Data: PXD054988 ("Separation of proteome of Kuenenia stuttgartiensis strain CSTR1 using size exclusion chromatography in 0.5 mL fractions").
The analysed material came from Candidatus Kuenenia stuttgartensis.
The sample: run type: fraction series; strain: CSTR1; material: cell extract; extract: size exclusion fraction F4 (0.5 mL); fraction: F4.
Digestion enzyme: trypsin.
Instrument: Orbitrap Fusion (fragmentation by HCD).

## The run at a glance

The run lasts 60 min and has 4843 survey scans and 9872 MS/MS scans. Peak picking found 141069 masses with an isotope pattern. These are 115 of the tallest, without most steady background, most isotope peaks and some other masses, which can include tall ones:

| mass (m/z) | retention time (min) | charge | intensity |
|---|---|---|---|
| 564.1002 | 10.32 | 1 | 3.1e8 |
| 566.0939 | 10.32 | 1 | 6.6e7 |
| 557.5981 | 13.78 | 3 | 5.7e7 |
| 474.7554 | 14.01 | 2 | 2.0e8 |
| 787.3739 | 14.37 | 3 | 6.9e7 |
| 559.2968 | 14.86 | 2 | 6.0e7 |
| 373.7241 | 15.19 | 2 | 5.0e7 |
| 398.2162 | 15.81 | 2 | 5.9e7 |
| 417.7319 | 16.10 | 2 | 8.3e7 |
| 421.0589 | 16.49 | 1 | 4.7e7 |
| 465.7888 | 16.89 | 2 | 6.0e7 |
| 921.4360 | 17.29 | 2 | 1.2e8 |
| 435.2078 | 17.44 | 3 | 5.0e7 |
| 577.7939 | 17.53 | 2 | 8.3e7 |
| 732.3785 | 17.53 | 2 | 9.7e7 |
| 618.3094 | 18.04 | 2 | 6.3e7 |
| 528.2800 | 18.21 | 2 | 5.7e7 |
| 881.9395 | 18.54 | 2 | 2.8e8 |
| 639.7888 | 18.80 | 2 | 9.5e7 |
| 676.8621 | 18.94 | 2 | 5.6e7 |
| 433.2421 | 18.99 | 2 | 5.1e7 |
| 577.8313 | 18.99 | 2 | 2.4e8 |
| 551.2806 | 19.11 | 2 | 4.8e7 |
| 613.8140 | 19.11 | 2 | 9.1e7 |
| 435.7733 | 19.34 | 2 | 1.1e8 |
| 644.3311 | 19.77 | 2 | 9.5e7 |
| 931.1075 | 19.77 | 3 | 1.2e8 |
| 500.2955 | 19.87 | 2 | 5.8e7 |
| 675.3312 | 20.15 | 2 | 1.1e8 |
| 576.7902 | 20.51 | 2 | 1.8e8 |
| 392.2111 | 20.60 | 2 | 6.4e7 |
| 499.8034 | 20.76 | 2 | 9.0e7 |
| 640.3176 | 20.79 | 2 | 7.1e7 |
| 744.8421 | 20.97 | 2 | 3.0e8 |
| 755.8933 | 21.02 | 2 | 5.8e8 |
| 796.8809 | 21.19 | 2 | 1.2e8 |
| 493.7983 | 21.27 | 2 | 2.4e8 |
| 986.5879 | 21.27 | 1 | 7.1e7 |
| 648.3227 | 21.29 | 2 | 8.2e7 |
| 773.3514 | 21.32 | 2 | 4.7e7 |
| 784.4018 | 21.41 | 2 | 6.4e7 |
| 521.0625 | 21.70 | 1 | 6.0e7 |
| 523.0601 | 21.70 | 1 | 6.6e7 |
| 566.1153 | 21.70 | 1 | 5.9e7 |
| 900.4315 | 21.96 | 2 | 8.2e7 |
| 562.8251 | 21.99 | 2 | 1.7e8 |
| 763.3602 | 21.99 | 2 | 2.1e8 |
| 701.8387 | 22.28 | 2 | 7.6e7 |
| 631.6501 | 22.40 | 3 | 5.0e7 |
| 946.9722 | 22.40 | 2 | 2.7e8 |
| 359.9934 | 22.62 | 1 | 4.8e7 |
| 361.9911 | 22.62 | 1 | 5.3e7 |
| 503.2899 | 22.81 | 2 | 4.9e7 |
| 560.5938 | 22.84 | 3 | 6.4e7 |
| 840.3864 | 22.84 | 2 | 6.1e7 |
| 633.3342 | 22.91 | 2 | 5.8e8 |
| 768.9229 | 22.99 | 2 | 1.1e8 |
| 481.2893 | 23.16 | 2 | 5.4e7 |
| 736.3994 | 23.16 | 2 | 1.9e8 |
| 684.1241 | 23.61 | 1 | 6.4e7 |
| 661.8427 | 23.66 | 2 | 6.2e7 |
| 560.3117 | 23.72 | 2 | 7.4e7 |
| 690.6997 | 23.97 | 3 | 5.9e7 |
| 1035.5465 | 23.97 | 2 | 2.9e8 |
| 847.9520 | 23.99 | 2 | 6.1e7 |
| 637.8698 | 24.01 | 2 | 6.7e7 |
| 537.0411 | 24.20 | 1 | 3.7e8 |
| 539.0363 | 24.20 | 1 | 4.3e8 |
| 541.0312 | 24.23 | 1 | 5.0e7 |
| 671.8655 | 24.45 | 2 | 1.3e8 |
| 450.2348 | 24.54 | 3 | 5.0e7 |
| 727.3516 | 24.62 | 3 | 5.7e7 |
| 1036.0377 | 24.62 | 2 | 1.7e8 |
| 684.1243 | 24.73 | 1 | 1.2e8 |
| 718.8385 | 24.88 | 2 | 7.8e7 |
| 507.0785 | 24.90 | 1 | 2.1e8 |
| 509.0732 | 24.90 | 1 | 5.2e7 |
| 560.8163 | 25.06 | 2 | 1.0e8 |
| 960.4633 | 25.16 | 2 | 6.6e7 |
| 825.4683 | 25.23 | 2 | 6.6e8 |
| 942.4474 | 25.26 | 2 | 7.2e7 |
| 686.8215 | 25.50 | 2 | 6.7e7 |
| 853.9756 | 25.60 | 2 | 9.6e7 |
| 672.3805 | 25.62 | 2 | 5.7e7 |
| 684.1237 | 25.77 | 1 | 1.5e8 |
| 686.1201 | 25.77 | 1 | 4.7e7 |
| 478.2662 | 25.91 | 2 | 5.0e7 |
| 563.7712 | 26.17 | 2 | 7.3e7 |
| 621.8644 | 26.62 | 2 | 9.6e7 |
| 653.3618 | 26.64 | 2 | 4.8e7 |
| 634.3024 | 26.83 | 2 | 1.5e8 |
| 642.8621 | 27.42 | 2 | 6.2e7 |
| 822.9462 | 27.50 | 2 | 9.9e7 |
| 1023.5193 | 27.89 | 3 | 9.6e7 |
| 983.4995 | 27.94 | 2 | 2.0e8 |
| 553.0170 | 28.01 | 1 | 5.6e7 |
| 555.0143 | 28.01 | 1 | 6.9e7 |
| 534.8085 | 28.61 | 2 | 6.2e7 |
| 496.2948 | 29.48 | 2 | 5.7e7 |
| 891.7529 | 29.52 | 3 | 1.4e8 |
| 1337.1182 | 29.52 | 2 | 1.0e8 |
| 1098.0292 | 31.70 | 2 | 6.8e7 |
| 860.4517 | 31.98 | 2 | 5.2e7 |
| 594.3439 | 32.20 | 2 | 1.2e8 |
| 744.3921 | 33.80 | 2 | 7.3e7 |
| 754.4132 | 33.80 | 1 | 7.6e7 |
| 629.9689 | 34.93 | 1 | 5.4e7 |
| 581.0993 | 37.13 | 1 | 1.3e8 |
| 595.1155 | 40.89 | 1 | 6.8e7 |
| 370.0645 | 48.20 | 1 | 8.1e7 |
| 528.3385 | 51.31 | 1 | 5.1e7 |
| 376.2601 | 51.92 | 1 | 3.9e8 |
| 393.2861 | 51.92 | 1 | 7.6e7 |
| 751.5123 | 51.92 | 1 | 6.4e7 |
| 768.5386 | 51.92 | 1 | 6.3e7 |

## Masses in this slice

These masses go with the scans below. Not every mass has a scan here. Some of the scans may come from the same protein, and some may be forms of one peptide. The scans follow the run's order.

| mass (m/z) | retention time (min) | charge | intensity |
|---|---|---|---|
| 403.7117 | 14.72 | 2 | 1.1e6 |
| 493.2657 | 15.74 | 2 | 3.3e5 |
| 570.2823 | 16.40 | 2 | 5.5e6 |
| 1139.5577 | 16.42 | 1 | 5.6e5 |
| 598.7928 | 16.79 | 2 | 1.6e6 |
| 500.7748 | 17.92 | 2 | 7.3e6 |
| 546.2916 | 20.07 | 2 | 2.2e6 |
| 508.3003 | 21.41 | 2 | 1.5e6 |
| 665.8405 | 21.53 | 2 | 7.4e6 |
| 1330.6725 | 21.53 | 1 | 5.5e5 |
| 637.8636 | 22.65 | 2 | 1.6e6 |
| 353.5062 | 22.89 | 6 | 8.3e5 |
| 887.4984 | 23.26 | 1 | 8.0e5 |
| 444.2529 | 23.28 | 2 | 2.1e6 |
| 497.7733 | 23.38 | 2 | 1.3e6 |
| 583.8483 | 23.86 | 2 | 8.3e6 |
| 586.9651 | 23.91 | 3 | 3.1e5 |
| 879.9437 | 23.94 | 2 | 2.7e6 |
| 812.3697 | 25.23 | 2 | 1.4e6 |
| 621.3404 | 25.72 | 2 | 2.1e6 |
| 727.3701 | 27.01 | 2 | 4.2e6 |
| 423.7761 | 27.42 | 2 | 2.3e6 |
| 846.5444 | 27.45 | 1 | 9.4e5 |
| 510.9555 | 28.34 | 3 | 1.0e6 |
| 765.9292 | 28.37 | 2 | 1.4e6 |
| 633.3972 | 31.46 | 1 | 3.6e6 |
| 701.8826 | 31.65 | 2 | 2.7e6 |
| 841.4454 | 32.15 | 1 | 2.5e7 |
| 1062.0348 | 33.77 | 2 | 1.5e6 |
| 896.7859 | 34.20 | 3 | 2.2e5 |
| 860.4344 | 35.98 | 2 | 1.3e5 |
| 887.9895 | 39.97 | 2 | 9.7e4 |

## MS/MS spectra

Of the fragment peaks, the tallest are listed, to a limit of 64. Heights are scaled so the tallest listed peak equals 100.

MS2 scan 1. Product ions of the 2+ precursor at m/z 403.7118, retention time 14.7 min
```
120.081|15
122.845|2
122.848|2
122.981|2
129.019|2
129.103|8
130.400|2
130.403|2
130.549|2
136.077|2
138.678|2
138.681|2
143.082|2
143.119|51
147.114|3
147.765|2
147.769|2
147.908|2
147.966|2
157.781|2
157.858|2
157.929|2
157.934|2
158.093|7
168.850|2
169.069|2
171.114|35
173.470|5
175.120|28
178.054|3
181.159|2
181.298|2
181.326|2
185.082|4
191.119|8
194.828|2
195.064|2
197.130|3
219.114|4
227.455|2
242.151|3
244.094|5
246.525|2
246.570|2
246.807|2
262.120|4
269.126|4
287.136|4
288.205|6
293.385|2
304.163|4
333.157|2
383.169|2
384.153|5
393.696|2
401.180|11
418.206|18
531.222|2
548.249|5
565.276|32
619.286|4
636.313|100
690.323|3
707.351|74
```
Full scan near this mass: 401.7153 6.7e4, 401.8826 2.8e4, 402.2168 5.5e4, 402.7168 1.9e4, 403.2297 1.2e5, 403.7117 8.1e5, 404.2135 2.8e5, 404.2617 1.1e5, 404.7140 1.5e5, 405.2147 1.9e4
Fragment matches: 175.120 (y1 +R); 304.163 (y2 +E); 418.206 (y3 +N); 565.276 (y4 +F); 636.313 (y5 +A); 707.351 (y6 +A); 171.114 (b2 +VA); 242.151 (b3 +A); 158.093 (y1-NH3); 287.136 (y2-NH3); 401.180 (y3-NH3); 548.249 (y4-NH3); 619.286 (y5-NH3); 690.323 (y6-NH3); 143.119 (a2); 143.082 (int AA); 191.119 (int AF-CO); 219.114 (int AF); 244.094 (int NE); 262.120 (int FN); 333.157 (int AFN); 120.081 (Imm-F)
Sequence: VAAFNER [0.99]
From: 2,3-bisphosphoglycerate-independent phosphoglycerate mutase 1 (apgM1, Q1Q1J1, Kuenenia stuttgartiensis)

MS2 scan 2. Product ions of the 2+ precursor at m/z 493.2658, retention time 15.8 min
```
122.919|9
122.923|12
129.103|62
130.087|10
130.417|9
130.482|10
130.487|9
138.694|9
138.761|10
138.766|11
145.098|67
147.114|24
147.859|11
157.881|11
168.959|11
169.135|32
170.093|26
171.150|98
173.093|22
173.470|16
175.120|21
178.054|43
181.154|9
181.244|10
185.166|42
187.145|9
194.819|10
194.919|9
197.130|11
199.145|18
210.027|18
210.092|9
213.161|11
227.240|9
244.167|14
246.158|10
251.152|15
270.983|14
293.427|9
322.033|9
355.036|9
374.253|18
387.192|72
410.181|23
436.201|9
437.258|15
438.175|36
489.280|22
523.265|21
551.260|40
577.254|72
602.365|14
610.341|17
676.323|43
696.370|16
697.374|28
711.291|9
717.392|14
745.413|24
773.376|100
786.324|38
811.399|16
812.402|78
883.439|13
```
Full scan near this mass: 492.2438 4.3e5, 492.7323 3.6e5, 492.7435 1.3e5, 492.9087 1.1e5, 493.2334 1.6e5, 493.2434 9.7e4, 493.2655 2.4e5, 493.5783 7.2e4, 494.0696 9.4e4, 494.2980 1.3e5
Fragment matches: 175.120 (y1 +R); 577.254 (y4 +C(+57.02)QN); 676.323 (y5 +V); 773.376 (y6 +P); 387.192 (y6++); 213.161 (b2 +VL); 697.374 (b6); 185.166 (a2)
Sequence: VLPVC(+57.02)QNR [0.98]
From: Large ribosomal subunit protein uL24 (rplX, Q1Q146, Kuenenia stuttgartiensis)

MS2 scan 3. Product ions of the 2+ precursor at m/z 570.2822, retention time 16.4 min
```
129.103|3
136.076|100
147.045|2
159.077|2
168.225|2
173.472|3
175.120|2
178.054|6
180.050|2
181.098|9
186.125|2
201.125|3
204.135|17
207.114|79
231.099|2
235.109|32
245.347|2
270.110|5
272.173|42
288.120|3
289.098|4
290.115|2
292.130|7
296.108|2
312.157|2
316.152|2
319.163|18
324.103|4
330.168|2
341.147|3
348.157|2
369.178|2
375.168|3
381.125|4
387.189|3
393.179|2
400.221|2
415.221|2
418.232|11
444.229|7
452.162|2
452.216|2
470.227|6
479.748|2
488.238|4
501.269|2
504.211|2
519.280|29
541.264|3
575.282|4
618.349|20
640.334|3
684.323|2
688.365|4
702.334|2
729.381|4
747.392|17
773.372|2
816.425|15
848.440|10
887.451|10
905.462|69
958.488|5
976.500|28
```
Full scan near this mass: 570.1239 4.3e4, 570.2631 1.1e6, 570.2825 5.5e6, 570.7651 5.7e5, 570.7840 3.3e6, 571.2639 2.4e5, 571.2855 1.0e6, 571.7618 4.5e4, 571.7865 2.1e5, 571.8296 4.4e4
Fragment matches: 204.135 (y2 +GK); 319.163 (y3 +D); 418.232 (y4 +V); 519.280 (y5 +T); 618.349 (y6 +V); 747.392 (y7 +E); 848.440 (y8 +T); 905.462 (y9 +G); 976.500 (y10 +A); 235.109 (b2 +YA); 292.130 (b3 +G); 393.179 (b4 +T); 129.103 (y1-H2O); 186.125 (y2-H2O); 400.221 (y4-H2O); 501.269 (y5-H2O); 729.381 (y7-H2O); 887.451 (y9-H2O); 444.229 (y9-H2O++); 958.488 (y10-H2O); 479.748 (y10-H2O++); 375.168 (b4-H2O); 504.211 (b5-H2O); 207.114 (a2); 159.077 (int GT); 201.125 (int VT); 231.099 (int TE); 270.110 (int GTE-H2O); 288.120 (int GTE); 312.157 (int TEV-H2O); 316.152 (int TVD); 330.168 (int TEV); 387.189 (int GTEV); 415.221 (int VTVD); 136.076 (Imm-Y)
Sequence: YAGTEVTVDGK [0.99]
From: Co-chaperonin GroES (groES, Q1PY42, Kuenenia stuttgartiensis)

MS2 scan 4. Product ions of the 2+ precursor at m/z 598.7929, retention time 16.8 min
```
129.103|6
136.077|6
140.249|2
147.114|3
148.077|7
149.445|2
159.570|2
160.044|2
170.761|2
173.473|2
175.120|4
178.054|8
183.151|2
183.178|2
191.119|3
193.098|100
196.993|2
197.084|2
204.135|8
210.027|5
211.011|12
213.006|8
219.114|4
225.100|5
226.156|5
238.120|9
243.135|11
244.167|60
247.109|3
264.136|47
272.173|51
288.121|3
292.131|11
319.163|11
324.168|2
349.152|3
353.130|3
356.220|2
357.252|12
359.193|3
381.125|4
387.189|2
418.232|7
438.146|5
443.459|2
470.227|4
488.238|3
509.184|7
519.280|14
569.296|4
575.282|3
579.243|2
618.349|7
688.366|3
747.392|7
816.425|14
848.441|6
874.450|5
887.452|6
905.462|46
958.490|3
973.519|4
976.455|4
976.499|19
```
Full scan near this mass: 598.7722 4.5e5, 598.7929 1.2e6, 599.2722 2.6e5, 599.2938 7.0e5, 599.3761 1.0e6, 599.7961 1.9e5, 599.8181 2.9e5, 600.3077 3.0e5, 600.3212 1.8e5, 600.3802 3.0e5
Compared with scan 3, this peptide measures about 57.02 Da heavier. Shared peaks include scan 3's y3, y4, y5, y6, y7, y8, y9 and y10. Shifted by that mass: that scan's b2 to 292.131, b3 to 349.152.
Fragment matches: 147.114 (y1 +K); 204.135 (y2 +G); 319.163 (y3 +D); 418.232 (y4 +V); 519.280 (y5 +T); 618.349 (y6 +V); 747.392 (y7 +E); 848.441 (y8 +T); 905.462 (y9 +G); 976.499 (y10 +A); 292.131 (b2 +(+57.02)-YA); 349.152 (b3 +G); 579.243 (b5 +TE); 129.103 (y1-H2O); 887.452 (y9-H2O); 958.490 (y10-H2O); 193.098 (a1); 264.136 (a2); 288.121 (int GTE); 387.189 (int GTEV); 136.077 (Imm-Y)
Sequence: (+57.02)-YAGTEVTVDGK [0.85]
From: Co-chaperonin GroES (groES, Q1PY42, Kuenenia stuttgartiensis)

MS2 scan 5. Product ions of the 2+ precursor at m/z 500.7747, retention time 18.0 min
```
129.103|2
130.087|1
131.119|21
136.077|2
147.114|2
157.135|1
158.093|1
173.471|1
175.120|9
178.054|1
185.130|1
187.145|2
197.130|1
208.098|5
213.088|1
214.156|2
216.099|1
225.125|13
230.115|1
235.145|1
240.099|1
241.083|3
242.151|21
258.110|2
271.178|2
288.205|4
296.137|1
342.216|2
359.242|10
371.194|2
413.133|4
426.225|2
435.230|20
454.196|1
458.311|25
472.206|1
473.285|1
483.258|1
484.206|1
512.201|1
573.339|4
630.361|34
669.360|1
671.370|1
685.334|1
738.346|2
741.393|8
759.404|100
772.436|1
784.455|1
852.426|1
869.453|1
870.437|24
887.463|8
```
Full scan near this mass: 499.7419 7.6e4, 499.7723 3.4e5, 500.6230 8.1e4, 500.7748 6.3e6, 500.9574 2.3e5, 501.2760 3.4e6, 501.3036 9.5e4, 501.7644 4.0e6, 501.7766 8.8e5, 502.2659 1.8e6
Fragment matches: 175.120 (y1 +R); 288.205 (y2 +L); 359.242 (y3 +A); 458.311 (y4 +V); 573.339 (y5 +D); 630.361 (y6 +G); 759.404 (y7 +E); 887.463 (y8 +Q); 242.151 (b2 +LQ); 371.194 (b3 +E); 158.093 (y1-NH3); 271.178 (y2-NH3); 342.216 (y3-NH3); 741.393 (y7-H2O); 869.453 (y8-H2O); 870.437 (y8-NH3); 435.230 (y8-H2O++); 225.125 (b2-NH3); 214.156 (a2); 157.135 (int AL-CO); 185.130 (int AL); 230.115 (int QE-CO); 240.099 (int QE-H2O); 258.110 (int QE)
Sequence: LQEGDVALR [0.99]
From: 2,3-bisphosphoglycerate-independent phosphoglycerate mutase 1 (apgM1, Q1Q1J1, Kuenenia stuttgartiensis)

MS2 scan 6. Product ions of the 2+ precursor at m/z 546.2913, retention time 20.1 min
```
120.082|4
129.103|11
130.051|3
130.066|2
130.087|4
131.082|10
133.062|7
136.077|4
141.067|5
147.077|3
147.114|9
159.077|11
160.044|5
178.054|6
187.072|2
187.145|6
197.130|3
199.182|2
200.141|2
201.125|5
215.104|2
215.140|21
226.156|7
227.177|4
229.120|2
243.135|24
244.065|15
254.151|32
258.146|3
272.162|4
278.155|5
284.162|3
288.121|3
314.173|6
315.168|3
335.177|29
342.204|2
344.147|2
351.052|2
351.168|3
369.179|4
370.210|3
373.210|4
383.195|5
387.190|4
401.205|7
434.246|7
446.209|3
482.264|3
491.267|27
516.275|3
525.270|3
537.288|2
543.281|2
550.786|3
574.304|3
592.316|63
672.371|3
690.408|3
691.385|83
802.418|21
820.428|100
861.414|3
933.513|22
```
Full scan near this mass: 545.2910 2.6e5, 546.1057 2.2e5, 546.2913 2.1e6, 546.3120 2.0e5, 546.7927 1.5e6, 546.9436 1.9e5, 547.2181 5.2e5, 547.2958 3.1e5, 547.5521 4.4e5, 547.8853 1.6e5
Fragment matches: 147.114 (y1 +K); 278.155 (y2 +M); 335.177 (y3 +G); 434.246 (y4 +V); 491.267 (y5 +G); 592.316 (y6 +T); 691.385 (y7 +V); 820.428 (y8 +E); 933.513 (y9 +I); 159.077 (b2 +GT); 272.162 (b3 +I); 401.205 (b4 +E); 129.103 (y1-H2O); 130.087 (y1-NH3); 574.304 (y6-H2O); 802.418 (y8-H2O); 141.067 (b2-H2O); 254.151 (b3-H2O); 383.195 (b4-H2O); 482.264 (b5-H2O); 131.082 (a2); 373.210 (a4); 537.288 (parent-H2O++); 187.145 (int TI-CO); 197.130 (int TI-H2O); 201.125 (int VT); 215.140 (int TI); 229.120 (int EV); 243.135 (int IE); 258.146 (int VTG); 315.168 (int TGVG); 342.204 (int IEV); 387.190 (int EVTG)
Sequence: GTIEVTGVGMK [0.99]
From: 2,3-bisphosphoglycerate-independent phosphoglycerate mutase 1 (apgM1, Q1Q1J1, Kuenenia stuttgartiensis)

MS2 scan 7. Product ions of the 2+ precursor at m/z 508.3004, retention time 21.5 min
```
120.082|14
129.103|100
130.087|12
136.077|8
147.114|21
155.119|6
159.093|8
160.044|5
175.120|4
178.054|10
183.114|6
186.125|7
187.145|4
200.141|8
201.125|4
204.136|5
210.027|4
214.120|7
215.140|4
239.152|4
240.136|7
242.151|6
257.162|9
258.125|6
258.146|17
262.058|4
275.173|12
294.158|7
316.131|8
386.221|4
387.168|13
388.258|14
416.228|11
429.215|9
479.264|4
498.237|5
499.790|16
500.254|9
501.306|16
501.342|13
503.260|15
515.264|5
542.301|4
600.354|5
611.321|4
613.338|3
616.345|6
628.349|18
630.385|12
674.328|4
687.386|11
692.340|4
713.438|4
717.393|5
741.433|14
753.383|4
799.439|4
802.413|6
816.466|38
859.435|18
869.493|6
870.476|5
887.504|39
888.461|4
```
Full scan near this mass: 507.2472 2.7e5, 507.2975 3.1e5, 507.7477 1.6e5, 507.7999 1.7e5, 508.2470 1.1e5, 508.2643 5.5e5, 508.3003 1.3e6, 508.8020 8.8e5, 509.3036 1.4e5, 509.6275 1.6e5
Fragment matches: 147.114 (y1 +K); 275.173 (y2 +Q); 388.258 (y3 +L); 501.342 (y4 +I); 630.385 (y5 +E); 816.466 (y6 +W); 887.504 (y7 +A); 200.141 (b2 +KA); 386.221 (b3 +W); 515.264 (b4 +E); 628.349 (b5 +I); 741.433 (b6 +L); 869.493 (b7 +Q); 129.103 (y1-H2O); 130.087 (y1-NH3); 257.162 (y2-H2O); 258.146 (y2-NH3); 799.439 (y6-NH3); 870.476 (y7-NH3); 183.114 (b2-NH3); 498.237 (b4-NH3); 611.321 (b5-NH3); 600.354 (a5); 713.438 (a6); 499.790 (parent-NH3++); 242.151 (int LQ); 258.125 (int AW); 316.131 (int WE); 387.168 (int AWE); 429.215 (int WEI); 500.254 (int AWEI); 542.301 (int WEIL); 159.093 (Imm-W)
Sequence: KAWEILQK [0.99]
From: 2,3-bisphosphoglycerate-independent phosphoglycerate mutase 1 (apgM1, Q1Q1J1, Kuenenia stuttgartiensis)

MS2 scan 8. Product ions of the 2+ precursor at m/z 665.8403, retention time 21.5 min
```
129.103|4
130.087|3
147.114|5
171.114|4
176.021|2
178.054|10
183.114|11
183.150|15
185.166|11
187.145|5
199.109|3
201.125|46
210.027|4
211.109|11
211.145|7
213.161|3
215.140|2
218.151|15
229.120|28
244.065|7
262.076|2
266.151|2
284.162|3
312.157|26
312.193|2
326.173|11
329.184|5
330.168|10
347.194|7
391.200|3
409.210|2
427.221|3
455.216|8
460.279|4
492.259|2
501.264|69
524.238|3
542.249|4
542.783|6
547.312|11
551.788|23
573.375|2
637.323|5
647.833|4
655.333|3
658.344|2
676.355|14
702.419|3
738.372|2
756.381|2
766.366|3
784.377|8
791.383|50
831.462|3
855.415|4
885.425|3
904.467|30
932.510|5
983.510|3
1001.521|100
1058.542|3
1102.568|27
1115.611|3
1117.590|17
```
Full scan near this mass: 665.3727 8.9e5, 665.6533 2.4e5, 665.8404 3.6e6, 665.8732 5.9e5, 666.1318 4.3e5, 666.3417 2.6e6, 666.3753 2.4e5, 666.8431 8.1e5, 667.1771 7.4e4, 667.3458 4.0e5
Fragment matches: 147.114 (y1 +K); 218.151 (y2 +A); 347.194 (y3 +E); 460.279 (y4 +I); 547.312 (y5 +S); 676.355 (y6 +E); 791.383 (y7 +D); 904.467 (y8 +L); 1001.521 (y9 +P); 501.264 (y9++); 1102.568 (y10 +T); 551.788 (y10++); 229.120 (b2 +EV); 330.168 (b3 +T); 427.221 (b4 +P); 655.333 (b6 +LD); 784.377 (b7 +E); 129.103 (y1-H2O); 130.087 (y1-NH3); 329.184 (y3-H2O); 658.344 (y6-H2O); 983.510 (y9-H2O); 492.259 (y9-H2O++); 542.783 (y10-H2O++); 211.109 (b2-H2O); 312.157 (b3-H2O); 409.210 (b4-H2O); 637.323 (b6-H2O); 766.366 (b7-H2O); 201.125 (a2); 756.381 (a7); 171.114 (int TP-CO); 183.150 (int PL-CO); 199.109 (int TP); 211.145 (int PL); 312.193 (int TPL); 326.173 (int PLD); 455.216 (int PLDE); 542.249 (int PLDES)
Sequence: EVTPLDESIEAK [0.99]
From: 2,3-bisphosphoglycerate-independent phosphoglycerate mutase 1 (apgM1, Q1Q1J1, Kuenenia stuttgartiensis)
Probable second peptide in the scan: LVGGATEETIIAR, 2+, precursor 665.37. Ions: 213.161 (b2); 573.375 (y5); 702.419 (y6); 831.462 (y7); 932.510 (y8); 1117.590 (y11)

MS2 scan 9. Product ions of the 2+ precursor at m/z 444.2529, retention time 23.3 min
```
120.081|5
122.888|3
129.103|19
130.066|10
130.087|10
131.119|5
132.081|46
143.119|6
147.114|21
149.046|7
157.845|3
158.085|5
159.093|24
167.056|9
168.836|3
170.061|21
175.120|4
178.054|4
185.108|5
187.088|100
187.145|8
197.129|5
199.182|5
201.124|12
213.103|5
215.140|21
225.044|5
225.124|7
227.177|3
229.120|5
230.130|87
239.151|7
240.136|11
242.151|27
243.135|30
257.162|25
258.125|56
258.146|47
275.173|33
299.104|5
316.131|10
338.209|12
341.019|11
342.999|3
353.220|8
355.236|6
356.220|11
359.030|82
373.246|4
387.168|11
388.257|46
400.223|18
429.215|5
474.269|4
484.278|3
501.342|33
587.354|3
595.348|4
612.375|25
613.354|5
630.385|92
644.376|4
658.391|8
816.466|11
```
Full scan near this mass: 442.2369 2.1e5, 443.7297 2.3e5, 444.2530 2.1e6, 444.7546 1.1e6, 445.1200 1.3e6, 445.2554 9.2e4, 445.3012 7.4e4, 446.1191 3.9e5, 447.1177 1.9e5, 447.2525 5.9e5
Against scan 7, the neutral mass is about 128.10 Da lighter. Recurring here: scan 7's y1, y2, y3, y4, y5 and y6. Moved by the same mass: scan 7's b3 to 258.125 (b2 here), b4 to 387.168 (b3 here).
Fragment matches: 147.114 (y1 +K); 275.173 (y2 +Q); 388.257 (y3 +L); 501.342 (y4 +I); 630.385 (y5 +E); 816.466 (y6 +W); 258.125 (b2 +AW); 387.168 (b3 +E); 129.103 (y1-H2O); 130.087 (y1-NH3); 257.162 (y2-H2O); 258.146 (y2-NH3); 612.375 (y5-H2O); 613.354 (y5-NH3); 400.223 (y6-NH3++); 230.130 (a2); 199.182 (int IL-CO); 215.140 (int EI-CO); 225.124 (int EI-H2O); 227.177 (int IL); 242.151 (int LQ); 243.135 (int EI); 316.131 (int WE); 338.209 (int EIL-H2O); 355.236 (int ILQ); 356.220 (int EIL); 429.215 (int WEI); 484.278 (int EILQ); 159.093 (Imm-W)
Sequence: AWEILQK [0.99]
From: 2,3-bisphosphoglycerate-independent phosphoglycerate mutase 1 (apgM1, Q1Q1J1, Kuenenia stuttgartiensis)

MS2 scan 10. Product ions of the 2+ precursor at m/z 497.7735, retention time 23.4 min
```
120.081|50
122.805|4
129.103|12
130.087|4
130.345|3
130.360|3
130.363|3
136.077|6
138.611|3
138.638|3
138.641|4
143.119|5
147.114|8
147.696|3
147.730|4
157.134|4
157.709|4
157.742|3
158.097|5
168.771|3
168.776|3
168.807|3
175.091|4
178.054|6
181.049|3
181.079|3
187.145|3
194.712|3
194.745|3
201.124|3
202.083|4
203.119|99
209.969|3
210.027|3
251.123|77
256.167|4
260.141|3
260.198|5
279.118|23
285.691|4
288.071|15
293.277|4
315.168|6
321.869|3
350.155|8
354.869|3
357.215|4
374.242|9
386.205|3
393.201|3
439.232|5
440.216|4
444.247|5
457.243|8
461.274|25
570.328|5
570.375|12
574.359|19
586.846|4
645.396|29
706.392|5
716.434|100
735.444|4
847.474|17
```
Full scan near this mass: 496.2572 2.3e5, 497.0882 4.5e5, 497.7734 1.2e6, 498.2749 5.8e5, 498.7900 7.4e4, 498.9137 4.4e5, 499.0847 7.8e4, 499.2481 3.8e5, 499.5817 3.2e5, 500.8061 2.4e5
Fragment matches: 147.114 (y1 +K); 260.198 (y2 +L); 374.242 (y3 +N); 461.274 (y4 +S); 574.359 (y5 +I); 645.396 (y6 +A); 716.434 (y7 +A); 847.474 (y8 +M); 279.118 (b2 +FM); 350.155 (b3 +A); 129.103 (y1-H2O); 130.087 (y1-NH3); 357.215 (y3-NH3); 444.247 (y4-NH3); 251.123 (a2); 201.124 (int IS); 202.083 (int SN); 256.167 (int AAI); 315.168 (int ISN); 386.205 (int AISN); 120.081 (Imm-F)
Sequence: FMAAISNLK [0.99]
From: 2,3-bisphosphoglycerate-independent phosphoglycerate mutase 1 (apgM1, Q1Q1J1, Kuenenia stuttgartiensis)

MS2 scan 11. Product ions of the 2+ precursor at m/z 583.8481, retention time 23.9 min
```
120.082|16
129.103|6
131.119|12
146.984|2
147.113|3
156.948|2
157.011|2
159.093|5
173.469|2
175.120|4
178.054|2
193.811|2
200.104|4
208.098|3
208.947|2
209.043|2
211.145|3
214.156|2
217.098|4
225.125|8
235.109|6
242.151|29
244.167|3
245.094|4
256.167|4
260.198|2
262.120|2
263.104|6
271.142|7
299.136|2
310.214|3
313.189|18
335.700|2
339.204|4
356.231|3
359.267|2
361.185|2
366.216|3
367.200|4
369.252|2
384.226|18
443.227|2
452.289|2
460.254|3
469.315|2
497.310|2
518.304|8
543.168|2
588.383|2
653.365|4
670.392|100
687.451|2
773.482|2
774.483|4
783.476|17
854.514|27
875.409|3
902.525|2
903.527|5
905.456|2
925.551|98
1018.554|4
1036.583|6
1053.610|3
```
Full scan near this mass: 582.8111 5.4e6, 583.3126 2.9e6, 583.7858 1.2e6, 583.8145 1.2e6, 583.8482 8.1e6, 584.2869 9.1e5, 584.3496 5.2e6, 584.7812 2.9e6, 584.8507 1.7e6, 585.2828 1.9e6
Fragment matches: 175.120 (y1 +R); 361.185 (y3 +GE); 460.254 (y4 +V); 670.392 (y6 +PI); 335.700 (y6++); 783.476 (y7 +I); 854.514 (y8 +A); 925.551 (y9 +A); 1053.610 (y10 +Q); 242.151 (b2 +IQ); 313.189 (b3 +A); 384.226 (b4 +A); 497.310 (b5 +I); 443.227 (y4-NH3); 653.365 (y6-NH3); 1036.583 (y10-NH3); 518.304 (y10-H2O++); 225.125 (b2-NH3); 366.216 (b4-H2O); 367.200 (b4-NH3); 214.156 (a2); 356.231 (a4); 469.315 (a5); 200.104 (int QA); 211.145 (int IP); 256.167 (int AAI); 271.142 (int QAA); 310.214 (int PIV)
Sequence: IQAAIPIVGER [0.99]
From: ATP synthase subunit delta (atpH, A0A2C9CA50, Kuenenia stuttgartiensis)

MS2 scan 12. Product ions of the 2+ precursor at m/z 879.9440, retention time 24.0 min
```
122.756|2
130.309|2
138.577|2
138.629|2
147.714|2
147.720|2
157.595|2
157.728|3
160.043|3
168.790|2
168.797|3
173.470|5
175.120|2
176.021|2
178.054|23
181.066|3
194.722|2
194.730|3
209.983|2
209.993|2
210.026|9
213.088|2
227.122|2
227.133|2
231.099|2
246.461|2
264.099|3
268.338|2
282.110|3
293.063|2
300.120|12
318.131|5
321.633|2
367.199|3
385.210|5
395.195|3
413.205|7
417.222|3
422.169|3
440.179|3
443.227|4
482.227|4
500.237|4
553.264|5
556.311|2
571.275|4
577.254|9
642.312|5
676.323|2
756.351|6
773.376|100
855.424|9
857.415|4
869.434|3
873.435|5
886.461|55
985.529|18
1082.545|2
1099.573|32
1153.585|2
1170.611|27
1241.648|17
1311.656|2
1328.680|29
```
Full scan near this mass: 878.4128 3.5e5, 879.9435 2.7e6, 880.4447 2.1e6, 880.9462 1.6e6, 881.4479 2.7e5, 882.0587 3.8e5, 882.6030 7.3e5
Relative to scan 2, the neutral mass is about 773.36 Da heavier. Shared peaks include scan 2's y1, y4, y5 and y6.
Fragment matches: 175.120 (y1 +R); 417.222 (y3 +QN); 577.254 (y4 +C(+57.02)); 676.323 (y5 +V); 773.376 (y6 +P); 886.461 (y7 +L); 985.529 (y8 +V); 1099.573 (y9 +N); 1170.611 (y10 +A); 1241.648 (y11 +A); 1328.680 (y12 +S); 231.099 (b2 +ET); 318.131 (b3 +S); 873.435 (b9); 869.434 (y7-NH3); 1082.545 (y9-NH3); 1153.585 (y10-NH3); 1311.656 (y12-NH3); 213.088 (b2-H2O); 300.120 (b3-H2O); 413.205 (b4-H2O); 500.237 (b5-H2O); 571.275 (b6-H2O); 642.312 (b7-H2O); 756.351 (b8-H2O); 855.424 (b9-H2O)
Sequence: ETSISAANVLPVC(+57.02)QNR [0.99]
From: Large ribosomal subunit protein uL24 (rplX, Q1Q146, Kuenenia stuttgartiensis)

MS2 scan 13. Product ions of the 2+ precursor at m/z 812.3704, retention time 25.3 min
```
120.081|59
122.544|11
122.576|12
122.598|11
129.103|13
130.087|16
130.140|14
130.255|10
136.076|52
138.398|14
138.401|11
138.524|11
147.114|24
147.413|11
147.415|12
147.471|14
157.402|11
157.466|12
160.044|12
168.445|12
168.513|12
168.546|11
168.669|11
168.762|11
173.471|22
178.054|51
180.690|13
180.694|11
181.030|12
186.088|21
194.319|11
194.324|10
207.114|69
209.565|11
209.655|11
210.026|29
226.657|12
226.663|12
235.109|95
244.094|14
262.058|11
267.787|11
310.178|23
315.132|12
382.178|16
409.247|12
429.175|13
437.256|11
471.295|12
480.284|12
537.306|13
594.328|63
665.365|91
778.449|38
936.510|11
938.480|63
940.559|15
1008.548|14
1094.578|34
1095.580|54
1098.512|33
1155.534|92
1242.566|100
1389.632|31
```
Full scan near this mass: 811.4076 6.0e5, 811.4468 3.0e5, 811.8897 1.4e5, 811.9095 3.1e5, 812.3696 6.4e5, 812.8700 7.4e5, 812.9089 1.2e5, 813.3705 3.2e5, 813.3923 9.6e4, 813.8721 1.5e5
Fragment matches: 147.114 (y1 +K); 310.178 (y2 +Y); 480.284 (y4 +GL); 537.306 (y5 +G); 594.328 (y6 +G); 665.365 (y7 +A); 778.449 (y8 +I); 938.480 (y9 +C(+57.02)); 1098.512 (y10 +C(+57.02)); 1155.534 (y11 +G); 1242.566 (y12 +S); 1389.632 (y13 +F); 235.109 (b2 +YA); 382.178 (b3 +F); 129.103 (y1-H2O); 130.087 (y1-NH3); 207.114 (a2); 186.088 (int AGG); 120.081 (Imm-F); 136.076 (Imm-Y)
Sequence: YAFSGC(+57.02)C(+57.02)IAGGGLYK [0.99]
From: 2,3-bisphosphoglycerate-independent phosphoglycerate mutase 1 (apgM1, Q1Q1J1, Kuenenia stuttgartiensis)

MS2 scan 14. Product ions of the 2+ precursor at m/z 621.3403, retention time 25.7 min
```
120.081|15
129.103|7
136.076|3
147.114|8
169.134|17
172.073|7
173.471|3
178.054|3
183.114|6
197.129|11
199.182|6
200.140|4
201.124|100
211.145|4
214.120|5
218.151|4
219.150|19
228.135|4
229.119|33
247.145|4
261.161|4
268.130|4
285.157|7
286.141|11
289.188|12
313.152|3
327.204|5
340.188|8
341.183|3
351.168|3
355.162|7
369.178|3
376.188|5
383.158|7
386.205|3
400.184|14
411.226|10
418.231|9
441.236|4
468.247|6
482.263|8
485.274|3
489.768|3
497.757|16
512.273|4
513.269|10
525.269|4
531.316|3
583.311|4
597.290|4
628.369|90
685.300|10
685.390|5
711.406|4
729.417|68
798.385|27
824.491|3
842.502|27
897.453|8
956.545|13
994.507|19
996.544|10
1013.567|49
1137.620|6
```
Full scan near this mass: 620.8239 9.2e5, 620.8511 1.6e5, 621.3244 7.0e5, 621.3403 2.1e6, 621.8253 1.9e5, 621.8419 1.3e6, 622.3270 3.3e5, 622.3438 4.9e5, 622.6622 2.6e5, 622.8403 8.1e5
Fragment matches: 147.114 (y1 +K); 218.151 (y2 +A); 289.188 (y3 +A); 418.231 (y4 +E); 531.316 (y5 +L); 628.369 (y6 +P); 729.417 (y7 +T); 842.502 (y8 +L); 956.545 (y9 +N); 1013.567 (y10 +G); 229.119 (b2 +DL); 286.141 (b3 +G); 400.184 (b4 +N); 513.269 (b5 +L); 129.103 (y1-H2O); 200.140 (y2-H2O); 711.406 (y7-H2O); 824.491 (y8-H2O); 996.544 (y10-NH3); 268.130 (b3-H2O); 383.158 (b4-NH3); 597.290 (b6-NH3); 201.124 (a2); 485.274 (a5); 172.073 (int GN); 211.145 (int PL); 228.135 (int NL); 285.157 (int LGN); 340.188 (int PLE); 386.205 (int GNLT); 411.226 (int PLEA); 441.236 (int TPLE); 482.263 (int PLEAA)
Sequence: DLGNLTPLEAAK [0.99]
From: 2,3-bisphosphoglycerate-independent phosphoglycerate mutase 1 (apgM1, Q1Q1J1, Kuenenia stuttgartiensis)
Probable second peptide in the scan: FVPVLC(+57.02)GSSFK, 2+, precursor 620.82. Ions: 247.145 (b2); 468.247 (y4); 525.269 (y5); 685.300 (y6); 798.385 (y7); 897.453 (y8); 994.507 (y9)

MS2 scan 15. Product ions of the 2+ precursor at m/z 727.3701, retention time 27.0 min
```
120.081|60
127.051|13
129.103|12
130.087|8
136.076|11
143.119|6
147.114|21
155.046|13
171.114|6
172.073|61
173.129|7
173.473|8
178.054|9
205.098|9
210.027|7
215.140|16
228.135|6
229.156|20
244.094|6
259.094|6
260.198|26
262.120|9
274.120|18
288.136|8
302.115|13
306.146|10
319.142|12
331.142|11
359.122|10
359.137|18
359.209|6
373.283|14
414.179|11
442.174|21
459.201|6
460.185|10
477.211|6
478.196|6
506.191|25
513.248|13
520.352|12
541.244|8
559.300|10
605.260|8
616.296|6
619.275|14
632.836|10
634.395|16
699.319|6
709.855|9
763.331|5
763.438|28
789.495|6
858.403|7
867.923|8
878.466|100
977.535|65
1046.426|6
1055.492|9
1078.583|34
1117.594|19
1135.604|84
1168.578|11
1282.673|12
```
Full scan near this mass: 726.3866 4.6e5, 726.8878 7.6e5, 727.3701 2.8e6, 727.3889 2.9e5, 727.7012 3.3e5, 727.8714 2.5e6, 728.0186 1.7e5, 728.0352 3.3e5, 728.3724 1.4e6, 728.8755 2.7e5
Fragment matches: 147.114 (y1 +K); 260.198 (y2 +I); 373.283 (y3 +I); 520.352 (y4 +F); 634.395 (y5 +N); 763.438 (y6 +E); 878.466 (y7 +D); 977.535 (y8 +V); 1078.583 (y9 +T); 1135.604 (y10 +G); 1282.673 (y11 +F); 172.073 (b2 +GN); 319.142 (b3 +F); 477.211 (b5 +GT); 129.103 (y1-H2O); 130.087 (y1-NH3); 1117.594 (y10-H2O); 559.300 (y10-H2O++); 632.836 (y11-H2O++); 155.046 (b2-NH3); 302.115 (b3-NH3); 359.137 (b4-NH3); 459.201 (b5-H2O); 460.185 (b5-NH3); 205.098 (int FG); 244.094 (int EN); 262.120 (int NF); 288.136 (int FGT-H2O); 306.146 (int FGT); 359.122 (int DEN); 506.191 (int DENF); 120.081 (Imm-F)
Sequence: GNFGTVDENFIIK [0.99]
From: 2,3-bisphosphoglycerate-independent phosphoglycerate mutase 1 (apgM1, Q1Q1J1, Kuenenia stuttgartiensis)

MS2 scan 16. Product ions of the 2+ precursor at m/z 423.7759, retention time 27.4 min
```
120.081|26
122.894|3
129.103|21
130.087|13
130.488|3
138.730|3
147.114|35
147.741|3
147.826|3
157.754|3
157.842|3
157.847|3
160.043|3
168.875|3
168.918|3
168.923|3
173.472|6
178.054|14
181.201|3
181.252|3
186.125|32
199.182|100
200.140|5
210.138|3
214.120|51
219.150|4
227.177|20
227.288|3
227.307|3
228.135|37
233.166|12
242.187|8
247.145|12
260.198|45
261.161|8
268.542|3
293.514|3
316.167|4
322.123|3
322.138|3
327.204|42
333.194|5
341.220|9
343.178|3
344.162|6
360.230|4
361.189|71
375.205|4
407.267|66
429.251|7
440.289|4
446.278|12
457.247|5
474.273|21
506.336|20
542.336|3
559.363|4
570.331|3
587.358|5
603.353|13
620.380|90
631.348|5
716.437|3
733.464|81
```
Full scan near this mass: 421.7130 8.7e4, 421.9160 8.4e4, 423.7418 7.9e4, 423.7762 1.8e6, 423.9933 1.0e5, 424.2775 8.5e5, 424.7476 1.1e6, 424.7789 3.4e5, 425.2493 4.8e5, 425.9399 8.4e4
Fragment matches: 147.114 (y1 +K); 260.198 (y2 +L); 407.267 (y3 +F); 506.336 (y4 +V); 620.380 (y5 +N); 733.464 (y6 +L); 227.177 (b2 +IL); 341.220 (b3 +N); 440.289 (b4 +V); 587.358 (b5 +F); 129.103 (y1-H2O); 130.087 (y1-NH3); 242.187 (y2-H2O); 603.353 (y5-NH3); 716.437 (y6-NH3); 570.331 (b5-NH3); 199.182 (a2); 559.363 (a5); 186.125 (int NV-CO); 200.140 (int LN-CO); 214.120 (int NV); 219.150 (int VF-CO); 228.135 (int LN); 233.166 (int FL-CO); 247.145 (int VF); 261.161 (int FL); 327.204 (int LNV); 360.230 (int VFL); 361.189 (int NVF); 474.273 (int LNVF); 120.081 (Imm-F)
Sequence: ILNVFLK [0.99]
From: 2,3-bisphosphoglycerate-independent phosphoglycerate mutase 1 (apgM1, Q1Q1J1, Kuenenia stuttgartiensis)

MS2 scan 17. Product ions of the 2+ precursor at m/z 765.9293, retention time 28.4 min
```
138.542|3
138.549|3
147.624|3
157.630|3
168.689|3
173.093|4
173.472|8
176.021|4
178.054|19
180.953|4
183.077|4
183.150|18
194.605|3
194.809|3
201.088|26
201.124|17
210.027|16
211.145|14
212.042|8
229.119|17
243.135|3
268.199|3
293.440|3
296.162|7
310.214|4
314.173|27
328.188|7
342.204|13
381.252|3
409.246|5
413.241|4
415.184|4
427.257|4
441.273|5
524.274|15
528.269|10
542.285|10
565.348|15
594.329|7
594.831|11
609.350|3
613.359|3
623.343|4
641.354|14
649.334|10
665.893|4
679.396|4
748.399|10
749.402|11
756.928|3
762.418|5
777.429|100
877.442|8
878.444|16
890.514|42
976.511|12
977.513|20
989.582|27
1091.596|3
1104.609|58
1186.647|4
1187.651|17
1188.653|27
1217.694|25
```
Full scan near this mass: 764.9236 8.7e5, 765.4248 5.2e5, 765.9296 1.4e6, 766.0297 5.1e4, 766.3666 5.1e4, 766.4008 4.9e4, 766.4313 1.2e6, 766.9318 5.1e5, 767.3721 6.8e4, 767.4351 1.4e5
Fragment matches: 565.348 (y4); 777.429 (y6 +PD); 890.514 (y7 +I); 989.582 (y8 +V); 1104.609 (y9 +D); 1217.694 (y10 +L); 609.350 (y10++); 665.893 (y11++ +L); 201.088 (b2 +EA); 314.173 (b3 +L); 427.257 (b4 +L); 542.285 (b5 +D); 641.354 (b6 +V); 183.077 (b2-H2O); 296.162 (b3-H2O); 409.246 (b4-H2O); 524.274 (b5-H2O); 623.343 (b6-H2O); 173.093 (a2); 613.359 (a6); 756.928 (parent-H2O++); 183.150 (int IP-CO); 211.145 (int IP); 310.214 (int VIP); 328.188 (int LDV); 413.241 (int ALLD); 441.273 (int LLDV)
Sequence: EALLDVIPDVYRK [0.99]
From: ATP synthase subunit delta (atpH, A0A2C9CA50, Kuenenia stuttgartiensis)
Probable second peptide in the scan: DLLPIVEGTTVNTR, 2+, precursor 764.42. Ions: 229.119 (b2); 342.204 (b3); 748.399 (y7); 877.442 (y8); 976.511 (y9); 1186.647 (y11)

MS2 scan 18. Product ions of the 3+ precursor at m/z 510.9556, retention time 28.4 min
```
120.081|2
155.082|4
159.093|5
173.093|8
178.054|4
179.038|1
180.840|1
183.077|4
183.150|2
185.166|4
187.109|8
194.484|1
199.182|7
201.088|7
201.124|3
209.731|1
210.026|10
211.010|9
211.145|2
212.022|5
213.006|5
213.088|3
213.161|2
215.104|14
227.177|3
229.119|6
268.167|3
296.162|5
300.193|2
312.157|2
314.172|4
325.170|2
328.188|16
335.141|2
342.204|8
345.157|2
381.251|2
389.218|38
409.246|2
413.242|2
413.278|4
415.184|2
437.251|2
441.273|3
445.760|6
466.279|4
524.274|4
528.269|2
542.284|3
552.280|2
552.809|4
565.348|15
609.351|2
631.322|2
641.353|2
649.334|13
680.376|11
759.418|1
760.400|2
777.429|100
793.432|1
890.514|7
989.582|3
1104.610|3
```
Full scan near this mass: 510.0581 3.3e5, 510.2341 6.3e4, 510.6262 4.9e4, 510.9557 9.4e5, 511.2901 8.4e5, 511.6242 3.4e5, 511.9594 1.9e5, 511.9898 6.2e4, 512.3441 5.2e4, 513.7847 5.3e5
The same neutral mass as scan 17, at another charge and at about the same time. The peaks in common include scan 17's b5, b6, y4, y6, y7, y8, y9 and y10++.
Fragment matches: 466.279 (y3 +YRK); 565.348 (y4 +V); 680.376 (y5 +D); 777.429 (y6 +P); 389.218 (y6++); 890.514 (y7 +I); 445.760 (y7++); 989.582 (y8 +V); 1104.610 (y9 +D); 552.809 (y9++); 609.351 (y10++ +L); 201.088 (b2 +EA); 314.172 (b3 +L); 542.284 (b5 +LD); 641.353 (b6 +V); 759.418 (y6-H2O); 760.400 (y6-NH3); 437.251 (y7-NH3++); 183.077 (b2-H2O); 296.162 (b3-H2O); 409.246 (b4-H2O); 524.274 (b5-H2O); 173.093 (a2); 183.150 (int IP-CO); 185.166 (int VI-CO); 187.109 (int DV-CO); 199.182 (int LL-CO); 201.124 (int LD-CO); 211.145 (int IP); 213.088 (int PD); 213.161 (int VI); 215.104 (int DV); 227.177 (int LL); 229.119 (int LD); 312.157 (int PDV); 328.188 (int LDV); 342.204 (int LLD); 413.242 (int ALLD); 441.273 (int LLDV); 631.322 (int PDVYR)
Sequence: EALLDVIPDVYRK [0.99]
From: ATP synthase subunit delta (atpH, A0A2C9CA50, Kuenenia stuttgartiensis)

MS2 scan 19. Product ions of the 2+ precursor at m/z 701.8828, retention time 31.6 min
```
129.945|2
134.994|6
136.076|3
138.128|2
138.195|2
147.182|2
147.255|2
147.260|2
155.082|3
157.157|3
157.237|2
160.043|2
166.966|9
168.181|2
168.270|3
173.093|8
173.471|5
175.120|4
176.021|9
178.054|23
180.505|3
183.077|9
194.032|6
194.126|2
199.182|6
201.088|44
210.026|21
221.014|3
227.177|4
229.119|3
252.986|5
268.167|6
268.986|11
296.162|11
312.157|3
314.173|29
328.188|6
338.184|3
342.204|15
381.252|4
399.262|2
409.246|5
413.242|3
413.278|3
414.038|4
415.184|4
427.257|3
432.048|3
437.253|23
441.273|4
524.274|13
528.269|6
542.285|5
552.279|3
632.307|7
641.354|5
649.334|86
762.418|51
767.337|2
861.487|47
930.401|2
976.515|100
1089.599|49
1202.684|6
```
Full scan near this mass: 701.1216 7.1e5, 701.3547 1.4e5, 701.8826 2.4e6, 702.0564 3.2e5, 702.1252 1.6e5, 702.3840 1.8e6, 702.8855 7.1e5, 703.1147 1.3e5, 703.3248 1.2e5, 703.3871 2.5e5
Relative to scan 17, the neutral mass is about 128.09 Da lighter. The peaks in common include that scan's b2, b3, b4, b5 and b6. Shifted by that mass: that scan's y4 to 437.253 (y3 here), y6 to 649.334 (y5 here), y7 to 762.418 (y6 here), y8 to 861.487 (y7 here), y9 to 976.515 (y8 here).
Fragment matches: 175.120 (y1 +R); 338.184 (y2 +Y); 437.253 (y3 +V); 552.279 (y4 +D); 649.334 (y5 +P); 762.418 (y6 +I); 861.487 (y7 +V); 976.515 (y8 +D); 1089.599 (y9 +L); 1202.684 (y10 +L); 201.088 (b2 +EA); 314.173 (b3 +L); 427.257 (b4 +L); 542.285 (b5 +D); 641.354 (b6 +V); 632.307 (y5-NH3); 183.077 (b2-H2O); 296.162 (b3-H2O); 409.246 (b4-H2O); 524.274 (b5-H2O); 173.093 (a2); 399.262 (a4); 199.182 (int LL-CO); 227.177 (int LL); 229.119 (int LD); 312.157 (int PDV); 328.188 (int LDV); 342.204 (int LLD); 413.242 (int ALLD); 441.273 (int LLDV); 136.076 (Imm-Y)
Sequence: EALLDVIPDVYR [0.99]
From: ATP synthase subunit delta (atpH, A0A2C9CA50, Kuenenia stuttgartiensis)

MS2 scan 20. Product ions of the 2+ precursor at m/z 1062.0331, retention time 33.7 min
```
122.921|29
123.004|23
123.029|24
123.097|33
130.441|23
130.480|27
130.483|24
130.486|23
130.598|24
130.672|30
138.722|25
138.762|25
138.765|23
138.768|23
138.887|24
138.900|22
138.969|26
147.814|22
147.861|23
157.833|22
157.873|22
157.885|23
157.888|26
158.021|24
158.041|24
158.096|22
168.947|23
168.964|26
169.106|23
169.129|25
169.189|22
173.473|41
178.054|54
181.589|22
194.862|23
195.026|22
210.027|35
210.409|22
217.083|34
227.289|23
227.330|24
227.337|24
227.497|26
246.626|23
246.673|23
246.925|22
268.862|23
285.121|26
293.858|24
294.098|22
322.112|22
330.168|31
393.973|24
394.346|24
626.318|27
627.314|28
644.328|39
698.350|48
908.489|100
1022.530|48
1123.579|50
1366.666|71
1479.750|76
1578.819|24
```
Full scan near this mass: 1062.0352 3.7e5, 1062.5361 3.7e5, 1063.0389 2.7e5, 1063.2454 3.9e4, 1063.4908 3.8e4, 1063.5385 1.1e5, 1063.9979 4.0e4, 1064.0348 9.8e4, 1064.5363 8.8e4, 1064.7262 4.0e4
Fragment matches: nothing assigned
Sequence: unknown

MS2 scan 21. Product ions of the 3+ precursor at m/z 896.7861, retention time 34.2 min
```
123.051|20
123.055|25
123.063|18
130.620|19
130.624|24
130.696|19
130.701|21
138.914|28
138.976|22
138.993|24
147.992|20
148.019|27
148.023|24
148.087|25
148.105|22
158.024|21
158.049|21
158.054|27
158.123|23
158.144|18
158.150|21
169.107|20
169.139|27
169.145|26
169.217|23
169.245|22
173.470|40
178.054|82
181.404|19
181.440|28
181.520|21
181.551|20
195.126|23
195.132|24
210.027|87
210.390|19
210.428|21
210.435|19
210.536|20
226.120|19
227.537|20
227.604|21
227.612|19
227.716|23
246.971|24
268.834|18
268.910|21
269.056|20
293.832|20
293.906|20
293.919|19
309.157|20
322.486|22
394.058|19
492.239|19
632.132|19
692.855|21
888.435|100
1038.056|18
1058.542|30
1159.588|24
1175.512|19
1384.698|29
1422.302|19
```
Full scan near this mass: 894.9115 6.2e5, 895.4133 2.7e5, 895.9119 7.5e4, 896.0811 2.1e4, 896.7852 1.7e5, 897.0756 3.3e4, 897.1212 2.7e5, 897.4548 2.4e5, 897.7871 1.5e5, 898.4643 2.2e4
Fragment matches: 888.435 (y8); 1058.542 (y10 +GL); 1159.588 (y11 +T); 1384.698 (y14 +PGA); 692.855 (y14++)
Sequence: GVAAYLGMDVIDVPGATGLPDTDIEAK [0.60]
From: 2,3-bisphosphoglycerate-independent phosphoglycerate mutase 1 (apgM1, Q1Q1J1, Kuenenia stuttgartiensis), if the peptide is right

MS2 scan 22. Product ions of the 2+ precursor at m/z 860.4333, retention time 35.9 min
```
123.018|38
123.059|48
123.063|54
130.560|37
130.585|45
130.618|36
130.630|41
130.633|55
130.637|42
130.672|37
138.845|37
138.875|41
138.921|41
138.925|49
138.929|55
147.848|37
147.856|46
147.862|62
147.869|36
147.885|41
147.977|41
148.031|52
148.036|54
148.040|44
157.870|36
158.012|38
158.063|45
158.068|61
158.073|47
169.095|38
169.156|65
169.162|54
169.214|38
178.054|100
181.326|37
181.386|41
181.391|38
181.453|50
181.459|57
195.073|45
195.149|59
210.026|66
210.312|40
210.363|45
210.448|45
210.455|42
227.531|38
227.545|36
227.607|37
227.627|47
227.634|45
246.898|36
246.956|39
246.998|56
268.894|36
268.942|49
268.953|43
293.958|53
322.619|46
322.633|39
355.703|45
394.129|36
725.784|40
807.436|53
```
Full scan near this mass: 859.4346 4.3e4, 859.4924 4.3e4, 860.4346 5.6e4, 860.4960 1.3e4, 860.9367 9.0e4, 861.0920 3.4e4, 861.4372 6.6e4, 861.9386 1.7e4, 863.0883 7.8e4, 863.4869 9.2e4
Fragment matches: nothing assigned
Sequence: no confident match

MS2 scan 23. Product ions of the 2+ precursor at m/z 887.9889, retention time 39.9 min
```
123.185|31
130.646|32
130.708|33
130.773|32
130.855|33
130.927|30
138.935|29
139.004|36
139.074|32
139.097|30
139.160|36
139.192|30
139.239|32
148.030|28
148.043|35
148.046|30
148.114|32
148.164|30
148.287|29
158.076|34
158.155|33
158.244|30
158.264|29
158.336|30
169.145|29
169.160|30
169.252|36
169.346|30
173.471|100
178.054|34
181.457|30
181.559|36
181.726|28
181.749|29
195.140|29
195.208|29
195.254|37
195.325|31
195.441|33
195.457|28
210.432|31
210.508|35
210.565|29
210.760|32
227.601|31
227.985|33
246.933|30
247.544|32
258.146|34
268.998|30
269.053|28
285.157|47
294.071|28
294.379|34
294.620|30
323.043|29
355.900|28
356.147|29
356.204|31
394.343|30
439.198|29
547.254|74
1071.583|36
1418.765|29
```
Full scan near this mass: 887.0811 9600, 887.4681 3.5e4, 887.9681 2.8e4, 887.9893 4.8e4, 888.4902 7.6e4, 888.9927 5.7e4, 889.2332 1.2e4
Fragment matches: 1071.583 (y10); 1418.765 (y13 +TFV); 258.146 (b3 +SVA)
Sequence: SVAVTFVNALLEVAADR [0.30]
From: ATP synthase subunit delta (atpH, A0A2C9CA50, Kuenenia stuttgartiensis), if the peptide is right

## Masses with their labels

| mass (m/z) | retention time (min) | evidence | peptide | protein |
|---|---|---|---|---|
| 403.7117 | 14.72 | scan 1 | VAAFNER | apgM1 |
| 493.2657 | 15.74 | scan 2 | VLPVC(+57.02)QNR | rplX |
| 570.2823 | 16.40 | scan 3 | YAGTEVTVDGK | groES |
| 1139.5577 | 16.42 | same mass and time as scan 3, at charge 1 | YAGTEVTVDGK | groES |
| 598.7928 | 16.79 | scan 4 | (+57.02)-YAGTEVTVDGK | groES |
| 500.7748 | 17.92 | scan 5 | LQEGDVALR | apgM1 |
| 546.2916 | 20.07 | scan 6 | GTIEVTGVGMK | apgM1 |
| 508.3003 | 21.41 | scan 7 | KAWEILQK | apgM1 |
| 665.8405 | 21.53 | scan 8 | EVTPLDESIEAK | apgM1 |
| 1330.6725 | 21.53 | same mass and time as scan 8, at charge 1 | EVTPLDESIEAK | apgM1 |
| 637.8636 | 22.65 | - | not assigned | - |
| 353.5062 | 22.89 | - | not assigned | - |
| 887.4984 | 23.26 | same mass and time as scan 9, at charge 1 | AWEILQK | apgM1 |
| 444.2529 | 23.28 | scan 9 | AWEILQK | apgM1 |
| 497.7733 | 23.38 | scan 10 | FMAAISNLK | apgM1 |
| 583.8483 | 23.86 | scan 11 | IQAAIPIVGER | atpH |
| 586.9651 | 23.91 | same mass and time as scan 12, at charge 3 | ETSISAANVLPVC(+57.02)QNR | rplX |
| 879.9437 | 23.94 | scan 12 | ETSISAANVLPVC(+57.02)QNR | rplX |
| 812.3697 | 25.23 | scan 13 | YAFSGC(+57.02)C(+57.02)IAGGGLYK | apgM1 |
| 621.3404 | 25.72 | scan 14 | DLGNLTPLEAAK | apgM1 |
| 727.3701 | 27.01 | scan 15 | GNFGTVDENFIIK | apgM1 |
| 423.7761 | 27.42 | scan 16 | ILNVFLK | apgM1 |
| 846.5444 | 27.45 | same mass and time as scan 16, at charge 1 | ILNVFLK | apgM1 |
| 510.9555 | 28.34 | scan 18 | EALLDVIPDVYRK | atpH |
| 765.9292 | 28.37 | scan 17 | EALLDVIPDVYRK | atpH |
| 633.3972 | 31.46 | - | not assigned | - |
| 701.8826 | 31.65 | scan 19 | EALLDVIPDVYR | atpH |
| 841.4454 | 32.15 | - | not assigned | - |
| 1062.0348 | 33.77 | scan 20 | not assigned | - |
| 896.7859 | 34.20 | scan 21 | GVAAYLGMDVIDVPGATGLPDTDIEAK (uncertain) | apgM1, if the peptide is right |
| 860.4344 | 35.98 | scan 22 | not assigned | - |
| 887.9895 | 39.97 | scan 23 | SVAVTFVNALLEVAADR (only a guess) | atpH, if the peptide is right |

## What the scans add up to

- Scans 1, 5, 6, 7, 8, 9, 10, 13, 14, 15 and 16: 11 peptides of 2,3-bisphosphoglycerate-independent phosphoglycerate mutase 1 (apgM1, Q1Q1J1, Kuenenia stuttgartiensis). These scans cover residues 20-31, 78-110, 174-185, 190-204, 240-254, 282-290 and 371-377 of its 408 residues. Scan 21 may belong here too.
- Scans 2 and 12: 2 peptides of Large ribosomal subunit protein uL24 (rplX, Q1Q146, Kuenenia stuttgartiensis). These scans cover residues 60-75 of its 111 residues.
- Scans 11, 17, 18 and 19: 3 peptides of ATP synthase subunit delta (atpH, A0A2C9CA50, Kuenenia stuttgartiensis). These scans cover residues 87-99 and 112-122 of its 182 residues. Scan 23 may belong here too.